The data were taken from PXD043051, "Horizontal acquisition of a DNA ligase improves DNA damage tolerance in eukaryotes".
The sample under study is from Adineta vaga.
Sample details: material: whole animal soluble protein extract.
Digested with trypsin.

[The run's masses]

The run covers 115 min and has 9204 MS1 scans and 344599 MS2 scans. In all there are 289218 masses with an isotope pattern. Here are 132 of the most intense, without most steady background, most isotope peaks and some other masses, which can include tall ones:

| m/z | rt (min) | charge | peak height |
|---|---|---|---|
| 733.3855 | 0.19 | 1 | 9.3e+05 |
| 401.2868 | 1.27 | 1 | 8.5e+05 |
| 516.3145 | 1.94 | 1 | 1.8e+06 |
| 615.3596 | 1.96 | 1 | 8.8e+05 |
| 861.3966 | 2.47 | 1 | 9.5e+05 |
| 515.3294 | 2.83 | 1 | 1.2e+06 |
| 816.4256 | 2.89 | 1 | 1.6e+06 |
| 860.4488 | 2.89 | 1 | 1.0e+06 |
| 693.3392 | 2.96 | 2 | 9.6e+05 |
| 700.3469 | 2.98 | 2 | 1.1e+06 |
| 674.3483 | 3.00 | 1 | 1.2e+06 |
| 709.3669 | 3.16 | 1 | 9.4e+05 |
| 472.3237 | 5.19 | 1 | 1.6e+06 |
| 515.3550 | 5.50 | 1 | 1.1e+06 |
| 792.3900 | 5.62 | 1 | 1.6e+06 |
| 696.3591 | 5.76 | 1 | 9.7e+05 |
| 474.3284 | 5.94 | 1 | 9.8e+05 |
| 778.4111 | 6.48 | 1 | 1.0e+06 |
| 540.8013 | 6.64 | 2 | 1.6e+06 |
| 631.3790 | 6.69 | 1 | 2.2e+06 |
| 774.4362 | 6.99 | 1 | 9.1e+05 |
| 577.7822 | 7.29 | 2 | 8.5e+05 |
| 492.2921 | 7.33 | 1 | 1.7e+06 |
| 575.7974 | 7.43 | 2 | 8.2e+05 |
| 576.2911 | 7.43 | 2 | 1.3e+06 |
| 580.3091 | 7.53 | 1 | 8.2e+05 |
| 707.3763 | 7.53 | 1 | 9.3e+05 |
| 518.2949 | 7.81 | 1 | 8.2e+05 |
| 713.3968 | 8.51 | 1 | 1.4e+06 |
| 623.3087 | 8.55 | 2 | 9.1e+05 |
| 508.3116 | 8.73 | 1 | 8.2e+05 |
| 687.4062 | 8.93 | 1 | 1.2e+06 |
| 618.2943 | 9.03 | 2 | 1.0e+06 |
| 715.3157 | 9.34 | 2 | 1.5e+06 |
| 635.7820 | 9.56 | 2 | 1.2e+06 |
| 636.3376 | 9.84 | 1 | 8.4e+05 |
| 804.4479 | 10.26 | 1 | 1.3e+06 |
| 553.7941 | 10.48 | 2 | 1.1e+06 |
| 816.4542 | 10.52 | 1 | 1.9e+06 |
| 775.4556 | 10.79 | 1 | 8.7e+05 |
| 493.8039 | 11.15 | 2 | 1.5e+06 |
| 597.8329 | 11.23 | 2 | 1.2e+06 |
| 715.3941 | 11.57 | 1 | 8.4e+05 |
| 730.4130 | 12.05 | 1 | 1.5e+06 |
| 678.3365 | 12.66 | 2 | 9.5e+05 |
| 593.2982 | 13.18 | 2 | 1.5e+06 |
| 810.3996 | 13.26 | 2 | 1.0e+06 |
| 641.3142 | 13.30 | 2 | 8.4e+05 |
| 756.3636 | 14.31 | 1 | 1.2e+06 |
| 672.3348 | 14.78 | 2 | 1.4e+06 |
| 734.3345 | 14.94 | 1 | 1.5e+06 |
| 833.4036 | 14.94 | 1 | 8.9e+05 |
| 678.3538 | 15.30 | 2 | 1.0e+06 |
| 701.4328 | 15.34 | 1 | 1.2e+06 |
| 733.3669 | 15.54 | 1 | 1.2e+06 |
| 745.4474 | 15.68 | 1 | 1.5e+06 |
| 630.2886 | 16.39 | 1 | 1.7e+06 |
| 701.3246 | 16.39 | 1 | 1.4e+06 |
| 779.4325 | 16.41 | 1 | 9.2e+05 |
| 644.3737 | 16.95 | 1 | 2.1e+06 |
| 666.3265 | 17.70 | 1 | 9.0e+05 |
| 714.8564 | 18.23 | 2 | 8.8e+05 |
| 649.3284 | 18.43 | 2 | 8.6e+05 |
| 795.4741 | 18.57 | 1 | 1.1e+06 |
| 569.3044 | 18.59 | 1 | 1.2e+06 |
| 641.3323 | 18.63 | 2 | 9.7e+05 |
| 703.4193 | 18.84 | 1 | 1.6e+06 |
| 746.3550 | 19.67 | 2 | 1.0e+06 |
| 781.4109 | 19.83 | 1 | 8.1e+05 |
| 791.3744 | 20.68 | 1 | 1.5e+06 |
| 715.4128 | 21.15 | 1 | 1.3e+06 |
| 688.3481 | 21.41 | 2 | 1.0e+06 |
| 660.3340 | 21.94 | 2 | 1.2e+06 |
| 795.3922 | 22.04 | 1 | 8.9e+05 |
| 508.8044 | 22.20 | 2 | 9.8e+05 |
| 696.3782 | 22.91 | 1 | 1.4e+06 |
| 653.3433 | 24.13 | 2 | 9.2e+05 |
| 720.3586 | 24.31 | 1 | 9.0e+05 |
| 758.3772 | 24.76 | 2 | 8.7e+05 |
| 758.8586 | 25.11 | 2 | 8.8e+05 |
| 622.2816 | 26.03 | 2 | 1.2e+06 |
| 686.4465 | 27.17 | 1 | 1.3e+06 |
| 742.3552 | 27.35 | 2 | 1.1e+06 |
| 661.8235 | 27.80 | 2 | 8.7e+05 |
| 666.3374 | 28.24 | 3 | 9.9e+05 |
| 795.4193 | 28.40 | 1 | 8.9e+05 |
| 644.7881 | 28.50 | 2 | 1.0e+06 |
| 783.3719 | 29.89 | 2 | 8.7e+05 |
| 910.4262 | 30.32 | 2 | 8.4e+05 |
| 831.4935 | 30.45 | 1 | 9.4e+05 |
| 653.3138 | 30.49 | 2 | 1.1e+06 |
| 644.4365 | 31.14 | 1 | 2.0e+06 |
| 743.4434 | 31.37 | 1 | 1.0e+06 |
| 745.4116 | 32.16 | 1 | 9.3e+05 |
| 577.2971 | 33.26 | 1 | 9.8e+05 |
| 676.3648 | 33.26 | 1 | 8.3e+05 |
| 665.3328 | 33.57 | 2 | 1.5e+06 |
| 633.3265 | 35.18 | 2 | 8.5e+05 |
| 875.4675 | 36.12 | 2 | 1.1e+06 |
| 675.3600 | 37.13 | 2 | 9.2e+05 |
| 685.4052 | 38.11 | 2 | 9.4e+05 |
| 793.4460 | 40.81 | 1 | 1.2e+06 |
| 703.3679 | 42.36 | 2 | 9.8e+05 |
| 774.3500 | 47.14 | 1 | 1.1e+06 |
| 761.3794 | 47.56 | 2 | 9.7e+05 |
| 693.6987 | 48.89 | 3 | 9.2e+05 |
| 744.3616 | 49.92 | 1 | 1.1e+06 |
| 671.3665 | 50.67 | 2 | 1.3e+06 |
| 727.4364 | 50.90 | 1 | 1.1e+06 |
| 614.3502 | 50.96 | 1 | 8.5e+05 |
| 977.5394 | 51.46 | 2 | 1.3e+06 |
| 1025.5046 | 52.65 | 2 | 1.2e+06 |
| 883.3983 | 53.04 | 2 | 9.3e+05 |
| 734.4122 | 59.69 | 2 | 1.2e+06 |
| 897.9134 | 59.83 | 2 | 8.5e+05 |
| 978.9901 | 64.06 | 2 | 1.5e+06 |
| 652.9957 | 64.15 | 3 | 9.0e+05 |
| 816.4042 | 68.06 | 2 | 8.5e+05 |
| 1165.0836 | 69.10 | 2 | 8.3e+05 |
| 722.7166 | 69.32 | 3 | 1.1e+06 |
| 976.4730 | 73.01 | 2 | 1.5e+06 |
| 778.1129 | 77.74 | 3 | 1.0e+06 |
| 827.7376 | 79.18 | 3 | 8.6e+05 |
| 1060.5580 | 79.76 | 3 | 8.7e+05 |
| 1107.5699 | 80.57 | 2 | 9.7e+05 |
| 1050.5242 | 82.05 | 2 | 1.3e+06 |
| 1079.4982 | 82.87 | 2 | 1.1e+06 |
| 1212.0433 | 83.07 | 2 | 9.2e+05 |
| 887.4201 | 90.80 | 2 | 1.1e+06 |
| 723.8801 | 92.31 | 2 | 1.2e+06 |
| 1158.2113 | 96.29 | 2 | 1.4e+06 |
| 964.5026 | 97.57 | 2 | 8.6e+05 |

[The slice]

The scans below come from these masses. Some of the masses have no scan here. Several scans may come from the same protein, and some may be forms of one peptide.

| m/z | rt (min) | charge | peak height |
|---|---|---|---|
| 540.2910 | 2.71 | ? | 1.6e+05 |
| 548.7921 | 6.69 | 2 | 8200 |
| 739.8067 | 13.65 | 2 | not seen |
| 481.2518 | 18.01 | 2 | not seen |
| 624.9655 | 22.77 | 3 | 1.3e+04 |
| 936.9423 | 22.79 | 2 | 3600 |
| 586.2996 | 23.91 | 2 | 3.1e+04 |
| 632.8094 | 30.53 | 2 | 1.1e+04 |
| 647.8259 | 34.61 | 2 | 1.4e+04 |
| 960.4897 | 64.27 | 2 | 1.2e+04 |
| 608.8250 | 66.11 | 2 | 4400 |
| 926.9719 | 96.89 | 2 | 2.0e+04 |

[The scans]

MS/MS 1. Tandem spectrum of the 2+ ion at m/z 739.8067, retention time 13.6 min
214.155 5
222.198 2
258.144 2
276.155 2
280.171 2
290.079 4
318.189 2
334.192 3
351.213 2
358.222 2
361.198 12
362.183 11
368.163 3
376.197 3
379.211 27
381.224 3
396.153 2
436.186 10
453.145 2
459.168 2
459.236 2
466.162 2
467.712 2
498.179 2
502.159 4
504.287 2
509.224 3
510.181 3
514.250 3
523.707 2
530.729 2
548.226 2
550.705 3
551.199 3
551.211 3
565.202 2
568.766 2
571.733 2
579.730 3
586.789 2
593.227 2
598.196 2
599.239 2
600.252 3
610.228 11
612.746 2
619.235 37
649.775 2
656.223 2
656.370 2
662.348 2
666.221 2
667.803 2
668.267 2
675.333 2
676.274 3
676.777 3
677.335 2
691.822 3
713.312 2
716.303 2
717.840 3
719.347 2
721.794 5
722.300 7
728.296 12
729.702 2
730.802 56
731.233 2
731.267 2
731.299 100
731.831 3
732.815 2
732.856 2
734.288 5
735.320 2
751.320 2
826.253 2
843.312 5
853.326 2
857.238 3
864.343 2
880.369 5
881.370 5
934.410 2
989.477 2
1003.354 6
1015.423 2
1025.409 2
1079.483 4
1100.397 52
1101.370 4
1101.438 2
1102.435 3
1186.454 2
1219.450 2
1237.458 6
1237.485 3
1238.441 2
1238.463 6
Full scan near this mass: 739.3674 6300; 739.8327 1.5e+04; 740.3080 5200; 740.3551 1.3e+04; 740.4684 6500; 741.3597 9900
Fragment matches: y2 (276.155); y3 (436.186); y4 (599.239); y5 (728.296); y6 (843.312); y7 (1003.354); y8 (1100.397); y8++ (550.705); y9 (1237.458); y9++ (619.235); b3 (379.211); b6 (751.320); b7 (880.369); y2-H2O (258.144); y9-H2O (1219.450); y9-H2O++ (610.228); b3-H2O (361.198); b3-NH3 (362.183); b4-NH3 (459.236); b6-NH3 (734.288); b8-H2O (1025.409); b9-H2O++ (593.227); a2 (214.155); a3 (351.213); precursor-H2O++ (730.802); precursor-NH3++ (731.299); int C[Carbamidomethyl]E (290.079); int EYC[Carbamidomethyl] (453.145); int PC[Carbamidomethyl]DE (502.159); y8++ isotope (551.211); y9 isotope (1238.463)
Putative peptide: QIHPC[Carbamidomethyl]DEYC[Carbamidomethyl]EK - 80%; or QLHPC[Carbamidomethyl]DEYC[Carbamidomethyl]EK - 15%
Mass alone cannot separate the I and L versions.
Protein: Vitellogenin domain-containing protein (EDS130_LOCUS5072, A0A813T2Y1, Adineta ricciae)

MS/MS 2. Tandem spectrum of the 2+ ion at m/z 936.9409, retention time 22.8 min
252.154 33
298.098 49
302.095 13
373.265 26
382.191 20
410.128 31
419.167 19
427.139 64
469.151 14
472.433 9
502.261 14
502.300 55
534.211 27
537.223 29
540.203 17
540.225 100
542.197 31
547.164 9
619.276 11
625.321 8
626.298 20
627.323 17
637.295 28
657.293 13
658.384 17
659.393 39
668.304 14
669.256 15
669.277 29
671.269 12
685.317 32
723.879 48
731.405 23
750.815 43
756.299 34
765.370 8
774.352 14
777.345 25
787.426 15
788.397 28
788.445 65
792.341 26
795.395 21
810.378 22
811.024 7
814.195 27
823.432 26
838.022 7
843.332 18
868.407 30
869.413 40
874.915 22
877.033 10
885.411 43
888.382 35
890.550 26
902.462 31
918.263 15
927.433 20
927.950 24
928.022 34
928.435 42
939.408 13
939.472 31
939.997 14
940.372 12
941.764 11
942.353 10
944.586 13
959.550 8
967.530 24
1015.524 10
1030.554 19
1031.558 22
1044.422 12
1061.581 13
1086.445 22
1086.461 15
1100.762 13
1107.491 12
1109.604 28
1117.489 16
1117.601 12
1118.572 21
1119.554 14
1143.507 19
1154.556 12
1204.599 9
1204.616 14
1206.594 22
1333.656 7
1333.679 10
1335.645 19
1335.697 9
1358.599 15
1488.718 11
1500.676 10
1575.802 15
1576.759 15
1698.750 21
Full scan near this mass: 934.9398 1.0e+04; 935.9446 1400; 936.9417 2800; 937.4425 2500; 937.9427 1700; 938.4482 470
Fragment matches: y4 (502.300); y6 (658.384); y7 (787.426); y8 (902.462); y9 (1030.554); y10 (1117.601); y11 (1204.616); y12 (1333.656); y13++ (723.879); y14 (1575.802); y14++ (788.397); y15++ (868.407); b2 (298.098); b3 (427.139); b4 (540.225); b5 (669.256); b6 (756.299); b7 (843.332); b9 (1086.445); b13++ (750.815); b15 (1698.750); precursor-H2O++ (927.950); precursor-NH3++ (928.435); y9 isotope (1031.558)
Putative peptide: HC[Carbamidomethyl]EIESSKDEGVEVVR - 99%
Protein: Phosphatidylinositol transfer protein N-terminal domain-containing protein (JYZ213_LOCUS7086, A0A818WHG1, Adineta steineri)

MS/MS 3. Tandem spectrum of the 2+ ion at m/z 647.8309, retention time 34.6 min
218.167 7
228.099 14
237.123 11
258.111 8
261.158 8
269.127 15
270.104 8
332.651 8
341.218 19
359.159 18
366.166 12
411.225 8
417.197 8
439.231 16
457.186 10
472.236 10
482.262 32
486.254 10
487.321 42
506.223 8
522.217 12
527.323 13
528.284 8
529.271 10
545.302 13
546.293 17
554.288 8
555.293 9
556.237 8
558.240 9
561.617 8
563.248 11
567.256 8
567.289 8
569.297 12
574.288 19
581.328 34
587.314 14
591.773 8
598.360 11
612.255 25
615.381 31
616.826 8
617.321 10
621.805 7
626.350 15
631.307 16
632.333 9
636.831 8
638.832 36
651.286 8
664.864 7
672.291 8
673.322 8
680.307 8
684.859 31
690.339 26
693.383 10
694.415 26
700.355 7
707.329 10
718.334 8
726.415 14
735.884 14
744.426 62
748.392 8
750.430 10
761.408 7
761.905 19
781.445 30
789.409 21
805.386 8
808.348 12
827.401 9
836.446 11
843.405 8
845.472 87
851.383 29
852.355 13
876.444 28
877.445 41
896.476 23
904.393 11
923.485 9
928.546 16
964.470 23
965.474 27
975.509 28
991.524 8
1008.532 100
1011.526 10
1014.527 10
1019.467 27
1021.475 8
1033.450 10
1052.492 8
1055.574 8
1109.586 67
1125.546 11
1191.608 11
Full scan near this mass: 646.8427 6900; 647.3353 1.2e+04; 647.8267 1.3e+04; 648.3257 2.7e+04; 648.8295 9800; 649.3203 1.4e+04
Fragment matches: y2 (261.158); y4 (487.321); y5 (615.381); y6 (744.426); y7 (845.472); y8 (1008.532); y9 (1109.586); y9++ (555.293); b7 (808.348); y5-NH3 (598.360); y6-H2O (726.415); y8-NH3 (991.524); y9-H2O++ (546.293); b3-H2O (269.127); b3-NH3 (270.104); b8-NH3 (904.393); precursor-H2O++ (638.832); int LLN (341.218); int TEQ (359.159); int TYT (366.166); int TEQL (472.236); int YTEQ (522.217)
Putative peptide: NATYTEQLLNK - 90%
Protein: Armadillo repeat-containing protein 8 (EDS130_LOCUS19979, A0A814P2R2, Adineta ricciae)
Likely interfering peptide: EAAENSLVAYTK/2 at m/z 648.33, with y3 (411.225); y4 (482.262); y5 (581.328); y6 (694.415); y7 (781.445)

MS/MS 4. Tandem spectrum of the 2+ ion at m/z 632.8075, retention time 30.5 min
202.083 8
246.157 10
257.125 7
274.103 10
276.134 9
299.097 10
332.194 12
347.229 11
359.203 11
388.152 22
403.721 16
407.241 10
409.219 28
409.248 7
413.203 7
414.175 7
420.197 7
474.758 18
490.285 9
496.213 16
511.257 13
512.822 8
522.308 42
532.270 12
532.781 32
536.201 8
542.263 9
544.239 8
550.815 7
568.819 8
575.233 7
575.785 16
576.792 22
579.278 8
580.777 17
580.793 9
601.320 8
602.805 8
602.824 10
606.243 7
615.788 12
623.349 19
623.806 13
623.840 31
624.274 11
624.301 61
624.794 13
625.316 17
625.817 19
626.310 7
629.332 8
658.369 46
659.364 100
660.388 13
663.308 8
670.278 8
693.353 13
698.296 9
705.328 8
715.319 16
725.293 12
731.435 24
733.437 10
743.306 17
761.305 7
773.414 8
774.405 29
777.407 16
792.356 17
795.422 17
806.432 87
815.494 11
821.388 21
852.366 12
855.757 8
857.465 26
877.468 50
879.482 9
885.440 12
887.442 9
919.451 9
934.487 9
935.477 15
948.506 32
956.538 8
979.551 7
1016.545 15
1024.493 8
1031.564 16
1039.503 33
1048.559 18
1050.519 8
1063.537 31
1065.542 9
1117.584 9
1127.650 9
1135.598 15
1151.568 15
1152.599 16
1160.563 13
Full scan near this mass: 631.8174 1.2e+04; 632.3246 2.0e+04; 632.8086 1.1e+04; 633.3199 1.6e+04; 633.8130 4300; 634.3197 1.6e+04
Fragment matches: y2 (246.157); y3 (409.219); y4 (522.308); y5 (659.364); y6 (806.432); y6++ (403.721); y7 (877.468); y8 (948.506); y8++ (474.758); y9 (1063.537); y9++ (532.270); y10++ (575.785); b2 (202.083); b4 (388.152); b6 (606.243); b7 (743.306); b3-H2O (299.097); b7-H2O (725.293); a7 (715.319); precursor-H2O++ (623.806); precursor-NH3++ (624.301); int SDA (274.103)
Putative peptide: NSDAAFHLYAR - 99%
Protein: Vitellogenin domain-containing protein (EDS130_LOCUS5072, A0A813T2Y1, Adineta ricciae)

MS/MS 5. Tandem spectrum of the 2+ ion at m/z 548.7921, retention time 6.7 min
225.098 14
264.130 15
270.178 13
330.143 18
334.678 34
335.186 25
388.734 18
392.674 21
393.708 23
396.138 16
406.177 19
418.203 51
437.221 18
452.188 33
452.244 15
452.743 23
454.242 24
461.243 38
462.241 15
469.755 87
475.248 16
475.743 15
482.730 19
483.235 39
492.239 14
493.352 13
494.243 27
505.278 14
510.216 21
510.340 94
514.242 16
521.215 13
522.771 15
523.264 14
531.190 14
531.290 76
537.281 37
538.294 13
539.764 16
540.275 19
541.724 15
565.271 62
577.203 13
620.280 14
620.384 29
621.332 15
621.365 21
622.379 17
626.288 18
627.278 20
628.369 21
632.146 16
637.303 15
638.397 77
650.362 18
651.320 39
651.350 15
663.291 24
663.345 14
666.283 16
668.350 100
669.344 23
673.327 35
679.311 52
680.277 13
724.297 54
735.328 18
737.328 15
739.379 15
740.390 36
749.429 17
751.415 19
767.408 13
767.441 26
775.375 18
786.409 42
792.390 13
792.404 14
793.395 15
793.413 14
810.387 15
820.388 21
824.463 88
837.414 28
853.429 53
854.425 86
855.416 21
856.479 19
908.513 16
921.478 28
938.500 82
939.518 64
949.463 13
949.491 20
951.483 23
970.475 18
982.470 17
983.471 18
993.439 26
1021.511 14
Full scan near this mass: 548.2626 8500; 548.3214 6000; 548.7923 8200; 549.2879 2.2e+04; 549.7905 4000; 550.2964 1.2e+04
Fragment matches: y4 (510.340); y5 (638.397); y6 (767.441); y7 (824.463); y8 (938.500); y8++ (469.755); y9++ (505.278); b4 (330.143); b7 (724.297); b9++ (475.743); y5-NH3 (621.365); y6-H2O (749.429); y8-NH3 (921.478); y8-NH3++ (461.243); precursor-NH3++ (540.275); int GEQH (452.188)
Putative peptide: SANGEQHLLK - 99%
Protein: Vitellogenin domain-containing protein (EDS130_LOCUS5072, A0A813T2Y1, Adineta ricciae)

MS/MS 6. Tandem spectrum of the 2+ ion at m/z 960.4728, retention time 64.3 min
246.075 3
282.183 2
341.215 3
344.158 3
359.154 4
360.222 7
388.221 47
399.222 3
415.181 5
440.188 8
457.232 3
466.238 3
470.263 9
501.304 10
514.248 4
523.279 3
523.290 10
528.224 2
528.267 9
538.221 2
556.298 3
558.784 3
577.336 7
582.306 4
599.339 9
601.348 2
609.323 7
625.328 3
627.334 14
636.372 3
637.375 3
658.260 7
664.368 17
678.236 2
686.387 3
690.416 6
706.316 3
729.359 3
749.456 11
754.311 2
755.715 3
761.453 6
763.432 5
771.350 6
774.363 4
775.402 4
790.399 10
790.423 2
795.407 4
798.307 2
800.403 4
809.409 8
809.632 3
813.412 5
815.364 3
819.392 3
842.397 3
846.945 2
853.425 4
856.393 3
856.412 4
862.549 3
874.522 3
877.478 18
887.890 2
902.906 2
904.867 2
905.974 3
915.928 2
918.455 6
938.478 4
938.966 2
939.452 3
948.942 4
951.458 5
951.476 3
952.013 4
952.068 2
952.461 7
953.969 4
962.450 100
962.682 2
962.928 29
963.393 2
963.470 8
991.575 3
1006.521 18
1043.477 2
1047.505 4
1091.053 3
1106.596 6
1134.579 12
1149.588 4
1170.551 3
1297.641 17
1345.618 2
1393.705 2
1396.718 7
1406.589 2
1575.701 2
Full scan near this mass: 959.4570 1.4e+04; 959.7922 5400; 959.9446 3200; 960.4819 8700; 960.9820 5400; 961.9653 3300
Fragment matches: y5 (577.336); y6 (690.416); y7 (761.453); y8 (874.522); y10 (1149.588); y12 (1393.705); y14++ (809.409); b4 (440.188); b6 (658.260); b7 (771.350); y14-H2O++ (800.403); b7-NH3 (754.311); precursor-H2O++ (951.458)
Putative peptide: TNSHSMIDC[Carbamidomethyl]LALSTLTR - 90%
Protein: Vitellogenin domain-containing protein (EDS130_LOCUS5072, A0A813T2Y1, Adineta ricciae)

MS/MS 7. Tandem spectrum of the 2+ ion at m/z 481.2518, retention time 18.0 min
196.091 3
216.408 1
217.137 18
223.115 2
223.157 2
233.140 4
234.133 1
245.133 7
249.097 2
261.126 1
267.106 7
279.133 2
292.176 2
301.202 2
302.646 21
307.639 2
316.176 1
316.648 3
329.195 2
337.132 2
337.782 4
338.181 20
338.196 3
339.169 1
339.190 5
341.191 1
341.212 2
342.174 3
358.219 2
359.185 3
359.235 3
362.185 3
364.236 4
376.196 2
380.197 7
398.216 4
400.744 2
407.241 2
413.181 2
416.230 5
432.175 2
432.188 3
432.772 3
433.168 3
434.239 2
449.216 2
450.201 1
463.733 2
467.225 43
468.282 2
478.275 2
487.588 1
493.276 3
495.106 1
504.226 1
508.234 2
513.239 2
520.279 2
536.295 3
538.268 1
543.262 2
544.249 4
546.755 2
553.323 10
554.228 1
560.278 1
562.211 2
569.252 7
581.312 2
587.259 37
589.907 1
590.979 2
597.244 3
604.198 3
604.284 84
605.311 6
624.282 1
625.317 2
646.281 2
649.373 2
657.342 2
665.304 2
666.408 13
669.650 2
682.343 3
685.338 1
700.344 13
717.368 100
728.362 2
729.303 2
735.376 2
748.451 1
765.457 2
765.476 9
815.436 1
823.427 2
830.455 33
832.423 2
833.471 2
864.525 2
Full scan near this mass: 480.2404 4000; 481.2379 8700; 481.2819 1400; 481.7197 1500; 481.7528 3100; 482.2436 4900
Fragment matches: y2 (338.181); y3 (467.225); y4 (604.284); y4++ (302.646); y5 (717.368); y5++ (359.185); y6 (830.455); b2 (245.133); b3 (358.219); y3-H2O (449.216); y3-NH3 (450.201); y4-NH3 (587.259); y5-NH3 (700.344); a2 (217.137); int LLH (364.236); int LLHE (493.276)
Putative peptide: MLLHEYR - 98%
Protein: Phosphatidylinositol transfer protein N-terminal domain-containing protein (JYZ213_LOCUS7086, A0A818WHG1, Adineta steineri)

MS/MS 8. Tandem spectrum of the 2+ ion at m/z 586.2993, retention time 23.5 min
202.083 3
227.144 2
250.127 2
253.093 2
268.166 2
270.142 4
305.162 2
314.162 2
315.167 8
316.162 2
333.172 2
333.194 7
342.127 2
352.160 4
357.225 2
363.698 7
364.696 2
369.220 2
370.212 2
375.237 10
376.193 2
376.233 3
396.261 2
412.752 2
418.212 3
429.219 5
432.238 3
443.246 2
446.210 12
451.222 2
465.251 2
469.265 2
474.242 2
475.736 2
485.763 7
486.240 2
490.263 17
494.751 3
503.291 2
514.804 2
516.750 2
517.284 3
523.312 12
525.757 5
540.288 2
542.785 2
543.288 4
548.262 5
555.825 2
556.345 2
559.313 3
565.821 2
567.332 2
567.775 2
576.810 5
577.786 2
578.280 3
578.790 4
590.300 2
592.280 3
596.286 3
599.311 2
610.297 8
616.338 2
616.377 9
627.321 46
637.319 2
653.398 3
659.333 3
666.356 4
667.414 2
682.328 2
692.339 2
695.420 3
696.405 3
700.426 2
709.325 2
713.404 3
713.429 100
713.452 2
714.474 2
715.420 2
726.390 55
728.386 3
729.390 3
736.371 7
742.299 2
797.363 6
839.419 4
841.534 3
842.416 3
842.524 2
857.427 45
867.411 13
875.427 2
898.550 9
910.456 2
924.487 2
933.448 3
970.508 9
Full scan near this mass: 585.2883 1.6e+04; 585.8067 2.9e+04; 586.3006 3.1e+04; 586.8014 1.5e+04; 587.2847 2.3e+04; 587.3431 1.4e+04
Fragment matches: y3 (375.237); y4 (490.263); y5 (627.321); y5++ (314.162); y6 (726.390); y6++ (363.698); y7 (857.427); y7++ (429.219); y8 (970.508); y8++ (485.763); y9++ (542.785); b2 (202.083); b3 (315.167); b4 (446.210); b6 (682.328); b7 (797.363); b8 (910.456); y3-H2O (357.225); y5-NH3 (610.297); y5-H2O++ (305.162); y7-H2O (839.419); a4 (418.212); precursor-NH3++ (577.786); int HD (253.093); int VHD (352.160)
Putative peptide: SNIMVHDLSR - 99%
Protein: Vitellogenin domain-containing protein (EDS130_LOCUS5072, A0A813T2Y1, Adineta ricciae)

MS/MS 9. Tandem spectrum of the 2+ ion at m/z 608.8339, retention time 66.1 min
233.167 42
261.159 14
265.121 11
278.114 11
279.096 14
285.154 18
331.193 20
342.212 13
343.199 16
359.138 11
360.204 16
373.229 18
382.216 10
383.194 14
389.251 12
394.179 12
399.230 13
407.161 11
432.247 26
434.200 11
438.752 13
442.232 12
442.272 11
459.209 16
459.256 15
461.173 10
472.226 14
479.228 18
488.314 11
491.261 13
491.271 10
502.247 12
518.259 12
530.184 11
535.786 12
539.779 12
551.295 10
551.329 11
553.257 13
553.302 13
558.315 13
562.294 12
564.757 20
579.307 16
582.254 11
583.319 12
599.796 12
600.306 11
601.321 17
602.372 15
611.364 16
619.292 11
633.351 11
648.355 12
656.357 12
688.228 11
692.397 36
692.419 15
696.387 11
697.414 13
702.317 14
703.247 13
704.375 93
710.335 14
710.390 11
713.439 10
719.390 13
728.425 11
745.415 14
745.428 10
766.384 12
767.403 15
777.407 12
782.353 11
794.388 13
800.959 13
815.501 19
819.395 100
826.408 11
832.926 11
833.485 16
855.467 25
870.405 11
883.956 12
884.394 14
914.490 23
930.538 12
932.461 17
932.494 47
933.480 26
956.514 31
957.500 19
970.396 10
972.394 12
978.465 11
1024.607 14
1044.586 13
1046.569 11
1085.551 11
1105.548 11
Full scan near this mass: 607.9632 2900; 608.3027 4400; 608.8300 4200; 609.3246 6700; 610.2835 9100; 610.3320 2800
Fragment matches: y3 (331.193); y4 (432.247); y5 (579.307); y6 (692.397); y7 (855.467); y8 (956.514); b2 (261.159); y5-NH3 (562.294); y9-H2O (1085.551); b6-H2O (767.403); a2 (233.167)
Putative peptide: LFTYIFTPSK - 99%
Protein: Armadillo repeat-containing protein 8 (EDS130_LOCUS19979, A0A814P2R2, Adineta ricciae)

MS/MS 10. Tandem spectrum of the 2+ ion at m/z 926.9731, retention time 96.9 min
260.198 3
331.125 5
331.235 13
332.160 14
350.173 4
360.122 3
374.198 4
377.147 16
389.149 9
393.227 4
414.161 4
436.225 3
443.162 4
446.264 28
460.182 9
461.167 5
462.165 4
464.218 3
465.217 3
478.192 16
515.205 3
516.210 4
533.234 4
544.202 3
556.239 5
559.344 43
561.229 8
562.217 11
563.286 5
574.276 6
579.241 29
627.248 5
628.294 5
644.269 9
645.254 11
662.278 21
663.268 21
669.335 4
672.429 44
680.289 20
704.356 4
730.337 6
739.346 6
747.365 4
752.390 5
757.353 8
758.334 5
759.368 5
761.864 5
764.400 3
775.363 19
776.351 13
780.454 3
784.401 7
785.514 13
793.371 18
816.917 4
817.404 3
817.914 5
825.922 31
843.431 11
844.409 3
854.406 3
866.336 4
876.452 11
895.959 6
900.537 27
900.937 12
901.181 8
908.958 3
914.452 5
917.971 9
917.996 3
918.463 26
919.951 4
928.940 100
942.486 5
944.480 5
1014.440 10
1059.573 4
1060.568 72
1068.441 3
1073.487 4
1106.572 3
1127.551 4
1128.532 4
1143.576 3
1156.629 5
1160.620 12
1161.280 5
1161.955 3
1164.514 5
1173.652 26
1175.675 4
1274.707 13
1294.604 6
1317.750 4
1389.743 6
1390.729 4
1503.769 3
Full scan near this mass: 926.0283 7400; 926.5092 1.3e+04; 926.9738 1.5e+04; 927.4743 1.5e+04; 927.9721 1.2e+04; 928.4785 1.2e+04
Fragment matches: y2 (260.198); y3 (331.235); y4 (446.264); y5 (559.344); y6 (672.429); y7 (785.514); y8 (900.537); y9 (1060.568); y10 (1173.652); y11 (1274.707); y12 (1389.743); y13 (1503.769); y13++ (752.390); y14++ (825.922); y15++ (876.452); b3 (350.173); b4 (464.218); b5 (579.241); b6 (680.289); b7 (793.371); b9 (1068.441); b11 (1294.604); y10-NH3 (1156.629); y14-H2O++ (816.917); y14-NH3++ (817.404); b3-H2O (332.160); b5-H2O (561.229); b5-NH3 (562.217); b6-H2O (662.278); b6-NH3 (663.268); b7-H2O (775.363); b7-NH3 (776.351); precursor-H2O++ (917.971); precursor-NH3++ (918.463); int NDT (331.125); int FND (377.147); int IC[Carbamidomethyl]D (389.149); int TFND (478.192)
Putative peptide: TTFNDTIC[Carbamidomethyl]DILLDAIK - 99%
Protein: Armadillo repeat-containing protein 8 (EDS130_LOCUS19979, A0A814P2R2, Adineta ricciae)

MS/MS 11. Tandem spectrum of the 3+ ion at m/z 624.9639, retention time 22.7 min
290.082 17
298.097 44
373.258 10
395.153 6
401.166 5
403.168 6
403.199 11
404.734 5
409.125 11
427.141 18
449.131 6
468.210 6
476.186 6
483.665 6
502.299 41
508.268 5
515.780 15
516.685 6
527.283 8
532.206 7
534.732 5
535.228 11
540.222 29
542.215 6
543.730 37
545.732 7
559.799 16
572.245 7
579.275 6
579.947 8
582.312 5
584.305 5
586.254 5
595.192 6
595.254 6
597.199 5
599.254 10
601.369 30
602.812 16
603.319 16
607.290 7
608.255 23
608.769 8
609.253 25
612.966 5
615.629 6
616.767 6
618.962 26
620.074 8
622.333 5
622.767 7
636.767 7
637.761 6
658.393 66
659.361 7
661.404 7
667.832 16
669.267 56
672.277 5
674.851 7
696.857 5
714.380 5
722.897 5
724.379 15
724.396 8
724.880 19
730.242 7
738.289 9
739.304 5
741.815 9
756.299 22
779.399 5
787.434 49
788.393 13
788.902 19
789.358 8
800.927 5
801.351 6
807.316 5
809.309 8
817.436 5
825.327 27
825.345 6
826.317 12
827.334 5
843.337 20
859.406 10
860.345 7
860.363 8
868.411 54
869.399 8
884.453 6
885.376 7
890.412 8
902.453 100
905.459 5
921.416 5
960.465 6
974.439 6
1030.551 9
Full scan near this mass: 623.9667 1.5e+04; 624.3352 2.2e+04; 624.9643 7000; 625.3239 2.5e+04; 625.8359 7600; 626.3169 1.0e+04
Same neutral mass as scan 2, at another charge and at about the same time. The peaks in common include that scan's b7, y4, y6, y7, y8, y9, y14++ and y15++.
Fragment matches: y3 (373.258); y4 (502.299); y5 (601.369); y6 (658.393); y7 (787.434); y8 (902.453); y9 (1030.551); y9++ (515.780); y11++ (602.812); y14++ (788.393); y15++ (868.411); y15+++ (579.275); b2 (298.097); b3 (427.141); b4 (540.222); b5 (669.267); b6 (756.299); b7 (843.337); b9++ (543.730); b10++ (608.255); b11++ (636.767); y8-H2O (884.453); y14-H2O++ (779.399); y15-H2O++ (859.406); b3-H2O (409.125); b6-H2O (738.289); b7-H2O (825.327); b9-H2O++ (534.732); b10-H2O++ (599.254); b13-H2O++ (741.815); precursor-H2O+++ (618.962); int C[Carbamidomethyl]E (290.082); int DEGV (401.166); int C[Carbamidomethyl]EI (403.168); int C[Carbamidomethyl]EIE (532.206); y11++ isotope (603.319)
Putative peptide: HC[Carbamidomethyl]EIESSKDEGVEVVR - 99%
Protein: Phosphatidylinositol transfer protein N-terminal domain-containing protein (JYZ213_LOCUS7086, A0A818WHG1, Adineta steineri)

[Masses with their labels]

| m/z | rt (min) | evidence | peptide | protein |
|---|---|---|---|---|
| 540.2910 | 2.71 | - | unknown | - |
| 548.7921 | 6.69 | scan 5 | SANGEQHLLK | Vitellogenin domain-containing protein (A0A813T2Y1) |
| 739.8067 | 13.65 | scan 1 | QIHPC[Carbamidomethyl]DEYC[Carbamidomethyl]EK (I or L uncertain) | Vitellogenin domain-containing protein (A0A813T2Y1) |
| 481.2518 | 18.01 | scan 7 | MLLHEYR | Phosphatidylinositol transfer protein N-terminal domain-containing protein (A0A818WHG1) |
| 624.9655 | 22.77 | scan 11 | HC[Carbamidomethyl]EIESSKDEGVEVVR | Phosphatidylinositol transfer protein N-terminal domain-containing protein (A0A818WHG1) |
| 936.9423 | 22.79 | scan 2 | HC[Carbamidomethyl]EIESSKDEGVEVVR | Phosphatidylinositol transfer protein N-terminal domain-containing protein (A0A818WHG1) |
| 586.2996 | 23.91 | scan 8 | SNIMVHDLSR | Vitellogenin domain-containing protein (A0A813T2Y1) |
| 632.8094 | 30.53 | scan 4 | NSDAAFHLYAR | Vitellogenin domain-containing protein (A0A813T2Y1) |
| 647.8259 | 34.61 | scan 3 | NATYTEQLLNK | Armadillo repeat-containing protein 8 (A0A814P2R2) |
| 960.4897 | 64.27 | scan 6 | TNSHSMIDC[Carbamidomethyl]LALSTLTR | Vitellogenin domain-containing protein (A0A813T2Y1) |
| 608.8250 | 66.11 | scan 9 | LFTYIFTPSK | Armadillo repeat-containing protein 8 (A0A814P2R2) |
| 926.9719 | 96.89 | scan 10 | TTFNDTIC[Carbamidomethyl]DILLDAIK | Armadillo repeat-containing protein 8 (A0A814P2R2) |

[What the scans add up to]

- Scans 1, 4, 5, 6 and 8: 5 peptides of Vitellogenin domain-containing protein (EDS130_LOCUS5072, A0A813T2Y1, Adineta ricciae). These scans cover residues 64-74, 83-92, 104-120, 294-304 and 734-743 of its 888 residues.
- Scans 2, 7 and 11: 2 peptides of Phosphatidylinositol transfer protein N-terminal domain-containing protein (JYZ213_LOCUS7086, A0A818WHG1, Adineta steineri). These scans cover residues 1-7 and 28-43 of its 273 residues.
- Scans 3, 9 and 10: 3 peptides of Armadillo repeat-containing protein 8 (EDS130_LOCUS19979, A0A814P2R2, Adineta ricciae). These scans cover residues 392-412 and 489-504 of its 691 residues.